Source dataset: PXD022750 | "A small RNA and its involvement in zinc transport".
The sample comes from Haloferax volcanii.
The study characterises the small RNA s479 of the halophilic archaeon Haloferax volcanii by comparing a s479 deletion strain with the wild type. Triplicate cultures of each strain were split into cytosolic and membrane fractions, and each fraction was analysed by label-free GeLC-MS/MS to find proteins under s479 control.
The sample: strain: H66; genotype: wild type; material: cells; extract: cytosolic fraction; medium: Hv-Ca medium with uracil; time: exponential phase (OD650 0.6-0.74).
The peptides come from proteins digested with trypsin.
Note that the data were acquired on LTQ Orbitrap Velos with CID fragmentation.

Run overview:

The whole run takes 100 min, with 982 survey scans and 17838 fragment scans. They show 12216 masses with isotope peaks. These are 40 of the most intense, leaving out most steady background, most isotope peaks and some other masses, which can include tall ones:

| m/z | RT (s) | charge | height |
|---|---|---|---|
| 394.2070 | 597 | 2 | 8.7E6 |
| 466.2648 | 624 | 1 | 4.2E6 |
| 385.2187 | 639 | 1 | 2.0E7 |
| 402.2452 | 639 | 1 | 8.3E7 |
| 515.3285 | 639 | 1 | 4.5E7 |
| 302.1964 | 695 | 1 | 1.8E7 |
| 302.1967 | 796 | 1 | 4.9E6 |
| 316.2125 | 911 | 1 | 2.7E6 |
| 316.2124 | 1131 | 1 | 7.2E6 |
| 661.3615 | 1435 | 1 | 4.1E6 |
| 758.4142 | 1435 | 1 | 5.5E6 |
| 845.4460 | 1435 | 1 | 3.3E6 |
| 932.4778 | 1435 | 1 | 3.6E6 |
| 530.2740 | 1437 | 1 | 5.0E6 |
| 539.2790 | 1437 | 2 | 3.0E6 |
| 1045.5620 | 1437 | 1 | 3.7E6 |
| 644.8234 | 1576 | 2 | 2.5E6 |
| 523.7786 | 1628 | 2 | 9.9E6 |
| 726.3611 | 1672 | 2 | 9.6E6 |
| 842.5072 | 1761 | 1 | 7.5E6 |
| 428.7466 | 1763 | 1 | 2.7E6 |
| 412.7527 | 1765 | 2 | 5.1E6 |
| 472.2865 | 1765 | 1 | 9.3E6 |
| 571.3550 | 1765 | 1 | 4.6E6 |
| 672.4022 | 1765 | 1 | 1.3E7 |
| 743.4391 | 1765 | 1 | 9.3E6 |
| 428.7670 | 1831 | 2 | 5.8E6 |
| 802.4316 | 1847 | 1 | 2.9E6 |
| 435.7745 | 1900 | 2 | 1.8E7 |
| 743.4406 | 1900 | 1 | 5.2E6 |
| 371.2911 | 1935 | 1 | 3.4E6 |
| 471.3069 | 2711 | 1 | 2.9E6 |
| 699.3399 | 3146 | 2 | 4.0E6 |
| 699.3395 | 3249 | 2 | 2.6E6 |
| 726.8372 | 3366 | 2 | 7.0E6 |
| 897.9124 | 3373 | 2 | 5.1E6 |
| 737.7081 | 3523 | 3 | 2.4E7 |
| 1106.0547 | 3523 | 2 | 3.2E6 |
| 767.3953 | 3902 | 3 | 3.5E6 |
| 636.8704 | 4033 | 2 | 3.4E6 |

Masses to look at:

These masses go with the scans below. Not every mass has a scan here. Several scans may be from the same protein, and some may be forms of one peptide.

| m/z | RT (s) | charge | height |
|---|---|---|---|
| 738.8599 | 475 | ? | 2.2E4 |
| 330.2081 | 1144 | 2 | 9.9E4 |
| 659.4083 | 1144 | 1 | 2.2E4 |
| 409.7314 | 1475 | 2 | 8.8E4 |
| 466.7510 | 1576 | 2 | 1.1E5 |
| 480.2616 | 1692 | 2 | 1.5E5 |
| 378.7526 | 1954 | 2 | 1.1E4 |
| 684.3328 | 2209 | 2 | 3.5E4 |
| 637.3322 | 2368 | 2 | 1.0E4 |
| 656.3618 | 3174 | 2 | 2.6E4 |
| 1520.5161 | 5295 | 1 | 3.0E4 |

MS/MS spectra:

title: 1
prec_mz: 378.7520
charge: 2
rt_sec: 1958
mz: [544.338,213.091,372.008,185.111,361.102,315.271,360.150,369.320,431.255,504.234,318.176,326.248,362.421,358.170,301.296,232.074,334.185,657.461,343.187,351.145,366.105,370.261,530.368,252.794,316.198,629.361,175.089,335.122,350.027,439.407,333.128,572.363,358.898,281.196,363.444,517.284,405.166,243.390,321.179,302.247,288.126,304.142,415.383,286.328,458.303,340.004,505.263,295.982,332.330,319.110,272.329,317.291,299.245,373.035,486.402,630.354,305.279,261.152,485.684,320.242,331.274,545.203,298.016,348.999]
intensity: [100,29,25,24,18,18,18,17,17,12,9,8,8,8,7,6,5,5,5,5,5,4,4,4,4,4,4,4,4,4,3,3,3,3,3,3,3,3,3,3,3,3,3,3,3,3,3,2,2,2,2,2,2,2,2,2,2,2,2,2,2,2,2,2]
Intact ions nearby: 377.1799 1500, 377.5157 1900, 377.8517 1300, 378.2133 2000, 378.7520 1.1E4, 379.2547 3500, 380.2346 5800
Assignments:
| m/z | ion |
|---|---|
| 261.15 | y(3) +GGK |
| 318.18 | y(4) +G |
| 431.26 | y(5) +I |
| 544.34 | y(6) +I |
Peptide call: VLIIGGGK
Confidence in the match: highly likely, 85%
Source protein: Cation:proton antiporter (JK351_12575, A0A8T5C3V7)

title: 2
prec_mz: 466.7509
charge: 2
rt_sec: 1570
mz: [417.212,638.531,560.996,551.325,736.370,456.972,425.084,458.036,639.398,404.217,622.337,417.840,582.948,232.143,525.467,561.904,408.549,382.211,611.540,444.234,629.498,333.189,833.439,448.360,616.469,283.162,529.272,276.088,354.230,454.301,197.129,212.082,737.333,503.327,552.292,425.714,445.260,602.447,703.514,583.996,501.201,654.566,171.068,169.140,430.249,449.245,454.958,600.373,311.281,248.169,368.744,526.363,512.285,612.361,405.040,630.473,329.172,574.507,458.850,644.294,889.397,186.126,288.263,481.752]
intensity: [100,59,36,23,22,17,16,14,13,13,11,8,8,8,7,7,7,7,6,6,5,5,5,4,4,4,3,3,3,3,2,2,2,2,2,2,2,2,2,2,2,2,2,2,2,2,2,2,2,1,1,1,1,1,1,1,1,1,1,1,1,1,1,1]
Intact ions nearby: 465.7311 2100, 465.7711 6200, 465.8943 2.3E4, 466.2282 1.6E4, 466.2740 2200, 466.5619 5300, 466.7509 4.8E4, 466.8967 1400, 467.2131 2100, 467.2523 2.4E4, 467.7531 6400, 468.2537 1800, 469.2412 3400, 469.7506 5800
Assignments:
| m/z | ion |
|---|---|
| 232.14 | y(2) +GR |
| 333.19 | y(3) +T |
| 404.22 | y(4) +A |
| 622.34 | y(6) +AF |
| 736.37 | y(7) +N |
| 833.44 | y(8) +P |
| 417.21 | y(8)^2+ |
| 197.13 | b(2) +VP |
| 382.21 | b(4) +NA |
| 529.27 | b(5) +F |
| 169.14 | a(2) |
Peptide call: VPNAFATGR
Confidence in the match: almost certain, 99%
Source protein: Protease HtpX homolog (htpX, A0A6C0UMT3)

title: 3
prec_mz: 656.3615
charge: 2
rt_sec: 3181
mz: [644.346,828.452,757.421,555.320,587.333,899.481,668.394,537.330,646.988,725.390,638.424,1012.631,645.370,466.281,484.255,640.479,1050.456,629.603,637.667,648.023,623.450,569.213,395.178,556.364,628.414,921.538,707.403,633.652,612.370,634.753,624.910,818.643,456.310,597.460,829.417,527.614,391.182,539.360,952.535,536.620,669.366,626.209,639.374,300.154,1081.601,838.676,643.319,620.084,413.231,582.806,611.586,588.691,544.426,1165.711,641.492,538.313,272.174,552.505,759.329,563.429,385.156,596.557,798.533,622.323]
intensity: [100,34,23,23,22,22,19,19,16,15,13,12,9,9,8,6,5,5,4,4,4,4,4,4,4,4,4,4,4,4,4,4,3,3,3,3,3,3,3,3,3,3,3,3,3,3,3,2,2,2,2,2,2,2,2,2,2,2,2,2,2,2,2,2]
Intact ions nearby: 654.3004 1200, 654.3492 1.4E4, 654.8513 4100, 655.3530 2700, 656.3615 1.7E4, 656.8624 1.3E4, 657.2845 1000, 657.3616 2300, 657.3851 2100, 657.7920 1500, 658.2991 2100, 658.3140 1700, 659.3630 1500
Assignments:
| m/z | ion |
|---|---|
| 391.18 | y(3) +EDK |
| 644.35 | y(6) +GPV |
| 757.42 | y(7) +L |
| 828.45 | y(8) +A |
| 899.48 | y(9) +A |
| 300.15 | b(3) +EAV |
| 413.23 | b(4) +L |
| 555.32 | b(6) +AA |
| 668.39 | b(7) +L |
| 725.39 | b(8) +G |
| 921.54 | b(10) +PV |
| 466.28 | b(5)-H2O |
| 707.40 | b(8)-H2O |
Peptide call: EAVLAALGPVEDK
Confidence in the match: almost certain, 99%
Source protein: Class I SAM-dependent methyltransferase (JK351_13645, A0A8T5D0E9)

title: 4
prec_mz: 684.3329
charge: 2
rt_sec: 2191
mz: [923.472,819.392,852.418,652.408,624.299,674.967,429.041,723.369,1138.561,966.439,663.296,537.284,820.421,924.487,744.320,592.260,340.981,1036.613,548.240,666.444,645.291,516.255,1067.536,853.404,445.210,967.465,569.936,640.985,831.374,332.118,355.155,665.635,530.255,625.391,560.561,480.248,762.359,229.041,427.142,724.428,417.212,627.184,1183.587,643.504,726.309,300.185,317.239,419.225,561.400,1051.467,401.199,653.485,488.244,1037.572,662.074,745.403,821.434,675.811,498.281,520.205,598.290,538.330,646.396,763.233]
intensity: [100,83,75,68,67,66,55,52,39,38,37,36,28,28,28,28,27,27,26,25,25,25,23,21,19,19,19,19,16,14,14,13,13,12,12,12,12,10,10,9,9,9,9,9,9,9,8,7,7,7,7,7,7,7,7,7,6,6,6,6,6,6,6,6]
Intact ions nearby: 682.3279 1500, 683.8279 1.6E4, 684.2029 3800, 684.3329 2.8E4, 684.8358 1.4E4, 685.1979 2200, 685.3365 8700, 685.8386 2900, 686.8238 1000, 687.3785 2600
Assignments:
| m/z | ion |
|---|---|
| 480.25 | y(4) |
| 537.28 | y(5) +G |
| 624.30 | y(6) +S |
| 723.37 | y(7) +V |
| 852.42 | y(8) +E |
| 923.47 | y(9) +A |
| 1183.59 | y(11) +M(+15.99)I |
| 332.12 | b(3) +SPM(+15.99) |
| 445.21 | b(4) +I |
| 516.26 | b(5) +A |
| 645.29 | b(6) +E |
| 831.37 | b(8) +VS |
| 1051.47 | b(10) +GY |
| 417.21 | a(4) |
| 675.81 | precursor-NH3^2+ |
| 924.49 | y(9) isotope |
Peptide call: SPM(+15.99)IAEVSGYAAR
Confidence in the match: almost certain, 99%
Source protein: Hexuronic acid methyltransferase AglP (aglP, D4GYG5)

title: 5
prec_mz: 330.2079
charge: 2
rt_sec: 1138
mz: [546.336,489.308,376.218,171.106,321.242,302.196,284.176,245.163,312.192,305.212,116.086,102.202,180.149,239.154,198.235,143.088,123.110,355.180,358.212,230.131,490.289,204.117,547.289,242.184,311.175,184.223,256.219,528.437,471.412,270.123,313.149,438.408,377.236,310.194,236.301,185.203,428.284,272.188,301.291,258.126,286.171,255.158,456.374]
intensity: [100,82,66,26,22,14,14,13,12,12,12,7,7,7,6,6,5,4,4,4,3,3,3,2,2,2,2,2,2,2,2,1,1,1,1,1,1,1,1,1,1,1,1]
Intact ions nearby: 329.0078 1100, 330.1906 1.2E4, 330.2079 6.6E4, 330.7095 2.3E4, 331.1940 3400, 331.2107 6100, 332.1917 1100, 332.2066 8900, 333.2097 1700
Assignments:
| m/z | ion |
|---|---|
| 376.22 | y(4) |
| 489.31 | y(5) +I |
| 245.16 | y(5)^2+ |
| 546.34 | y(6) +G |
| 358.21 | y(4)-H2O |
Peptide call: LGIATGK
Confidence in the match: highly likely, 95%
Source protein: Divalent metal cation transporter (mntH, A0A6C0V0V7)

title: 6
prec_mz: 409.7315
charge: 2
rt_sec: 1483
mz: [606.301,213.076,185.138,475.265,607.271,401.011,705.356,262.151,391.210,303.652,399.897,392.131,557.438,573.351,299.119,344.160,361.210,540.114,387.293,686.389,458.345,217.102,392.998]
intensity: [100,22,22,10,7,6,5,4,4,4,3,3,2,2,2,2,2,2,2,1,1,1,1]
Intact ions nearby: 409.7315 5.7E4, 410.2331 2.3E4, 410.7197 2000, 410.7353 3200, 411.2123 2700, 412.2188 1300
Assignments:
| m/z | ion |
|---|---|
| 262.15 | y(2) +SR |
| 361.21 | y(3) +V |
| 475.27 | y(4) +N |
| 606.30 | y(5) +M |
| 303.65 | y(5)^2+ |
| 705.36 | y(6) +V |
Peptide call: IVMNVSR
Confidence in the match: almost certain, 99%
Source protein: Probable cobalt-precorrin-6B C(15)-methyltransferase (decarboxylating) (cbiT, A0A384L292)

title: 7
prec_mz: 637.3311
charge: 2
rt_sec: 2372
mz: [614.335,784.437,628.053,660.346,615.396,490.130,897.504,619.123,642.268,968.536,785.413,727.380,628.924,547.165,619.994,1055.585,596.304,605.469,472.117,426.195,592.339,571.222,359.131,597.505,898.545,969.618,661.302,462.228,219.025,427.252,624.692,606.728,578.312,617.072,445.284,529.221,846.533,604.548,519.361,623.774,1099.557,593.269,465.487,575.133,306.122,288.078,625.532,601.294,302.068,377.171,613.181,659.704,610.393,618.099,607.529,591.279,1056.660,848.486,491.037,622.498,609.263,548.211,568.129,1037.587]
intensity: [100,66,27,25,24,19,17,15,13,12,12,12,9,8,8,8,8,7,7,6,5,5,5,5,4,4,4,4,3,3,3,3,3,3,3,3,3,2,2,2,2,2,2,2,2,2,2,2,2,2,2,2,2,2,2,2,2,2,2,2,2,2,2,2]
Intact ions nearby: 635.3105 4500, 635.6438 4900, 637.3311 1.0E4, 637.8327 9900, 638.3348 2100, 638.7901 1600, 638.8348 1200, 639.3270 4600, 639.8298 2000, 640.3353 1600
Assignments:
| m/z | ion |
|---|---|
| 614.34 | y(5) |
| 784.44 | y(7) +GL |
| 897.50 | y(8) +L |
| 968.54 | y(9) +A |
| 1055.59 | y(10) +S |
| 306.12 | b(3) +M(+15.99)AS |
| 660.35 | b(7) |
| 1099.56 | b(11) |
| 596.30 | y(5)-H2O |
| 1037.59 | y(10)-H2O |
| 359.13 | b(4)-H2O |
Peptide call: M(+15.99)ASALGLPENVR
Confidence in the match: almost certain, 99%
Source protein: Transcription initiation factor IIB (tfb6, D4GU95)

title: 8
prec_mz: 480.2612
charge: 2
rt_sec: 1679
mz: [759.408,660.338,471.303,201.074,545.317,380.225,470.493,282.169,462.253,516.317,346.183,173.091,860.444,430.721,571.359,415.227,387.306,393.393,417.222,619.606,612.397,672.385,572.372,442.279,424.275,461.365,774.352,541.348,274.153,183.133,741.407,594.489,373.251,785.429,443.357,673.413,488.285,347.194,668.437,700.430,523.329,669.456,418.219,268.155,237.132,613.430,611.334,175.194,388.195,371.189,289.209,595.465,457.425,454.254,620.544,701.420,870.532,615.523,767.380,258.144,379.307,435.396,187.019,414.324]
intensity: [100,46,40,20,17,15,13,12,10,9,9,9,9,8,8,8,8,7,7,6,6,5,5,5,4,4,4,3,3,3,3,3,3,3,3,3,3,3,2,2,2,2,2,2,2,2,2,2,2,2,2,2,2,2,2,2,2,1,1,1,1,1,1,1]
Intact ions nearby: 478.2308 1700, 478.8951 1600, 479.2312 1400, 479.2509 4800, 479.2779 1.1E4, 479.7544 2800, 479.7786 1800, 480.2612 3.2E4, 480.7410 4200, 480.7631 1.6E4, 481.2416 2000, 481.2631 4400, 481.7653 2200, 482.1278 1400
Assignments:
| m/z | ion |
|---|---|
| 373.25 | y(3) +VVR |
| 488.29 | y(4) +D |
| 545.32 | y(5) +G |
| 660.34 | y(6) +D |
| 759.41 | y(7) +V |
| 860.44 | y(8) +T |
| 430.72 | y(8)^2+ |
| 415.23 | b(4) |
| 785.43 | b(8) |
| 741.41 | y(7)-H2O |
| 371.19 | y(7)-H2O^2+ |
| 767.38 | b(8)-H2O |
Peptide call: VTVDGDVVR
Confidence in the match: almost certain, 99%
Source protein: Cobalamin biosynthesis protein (JK351_03010, A0A8T5BVJ6)

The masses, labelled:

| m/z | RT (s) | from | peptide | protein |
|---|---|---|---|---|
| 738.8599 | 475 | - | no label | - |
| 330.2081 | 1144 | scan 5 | LGIATGK | mntH |
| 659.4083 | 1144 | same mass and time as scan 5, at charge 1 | LGIATGK | mntH |
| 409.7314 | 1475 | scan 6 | IVMNVSR | cbiT |
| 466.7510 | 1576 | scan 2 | VPNAFATGR | htpX |
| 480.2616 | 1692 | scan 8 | VTVDGDVVR | Cobalamin biosynthesis protein (A0A8T5BVJ6) |
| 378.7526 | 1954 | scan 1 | VLIIGGGK | Cation:proton antiporter (A0A8T5C3V7) |
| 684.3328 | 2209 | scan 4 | SPM(+15.99)IAEVSGYAAR | aglP |
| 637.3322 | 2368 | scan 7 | M(+15.99)ASALGLPENVR | tfb6 |
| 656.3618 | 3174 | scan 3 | EAVLAALGPVEDK | Class I SAM-dependent methyltransferase (A0A8T5D0E9) |
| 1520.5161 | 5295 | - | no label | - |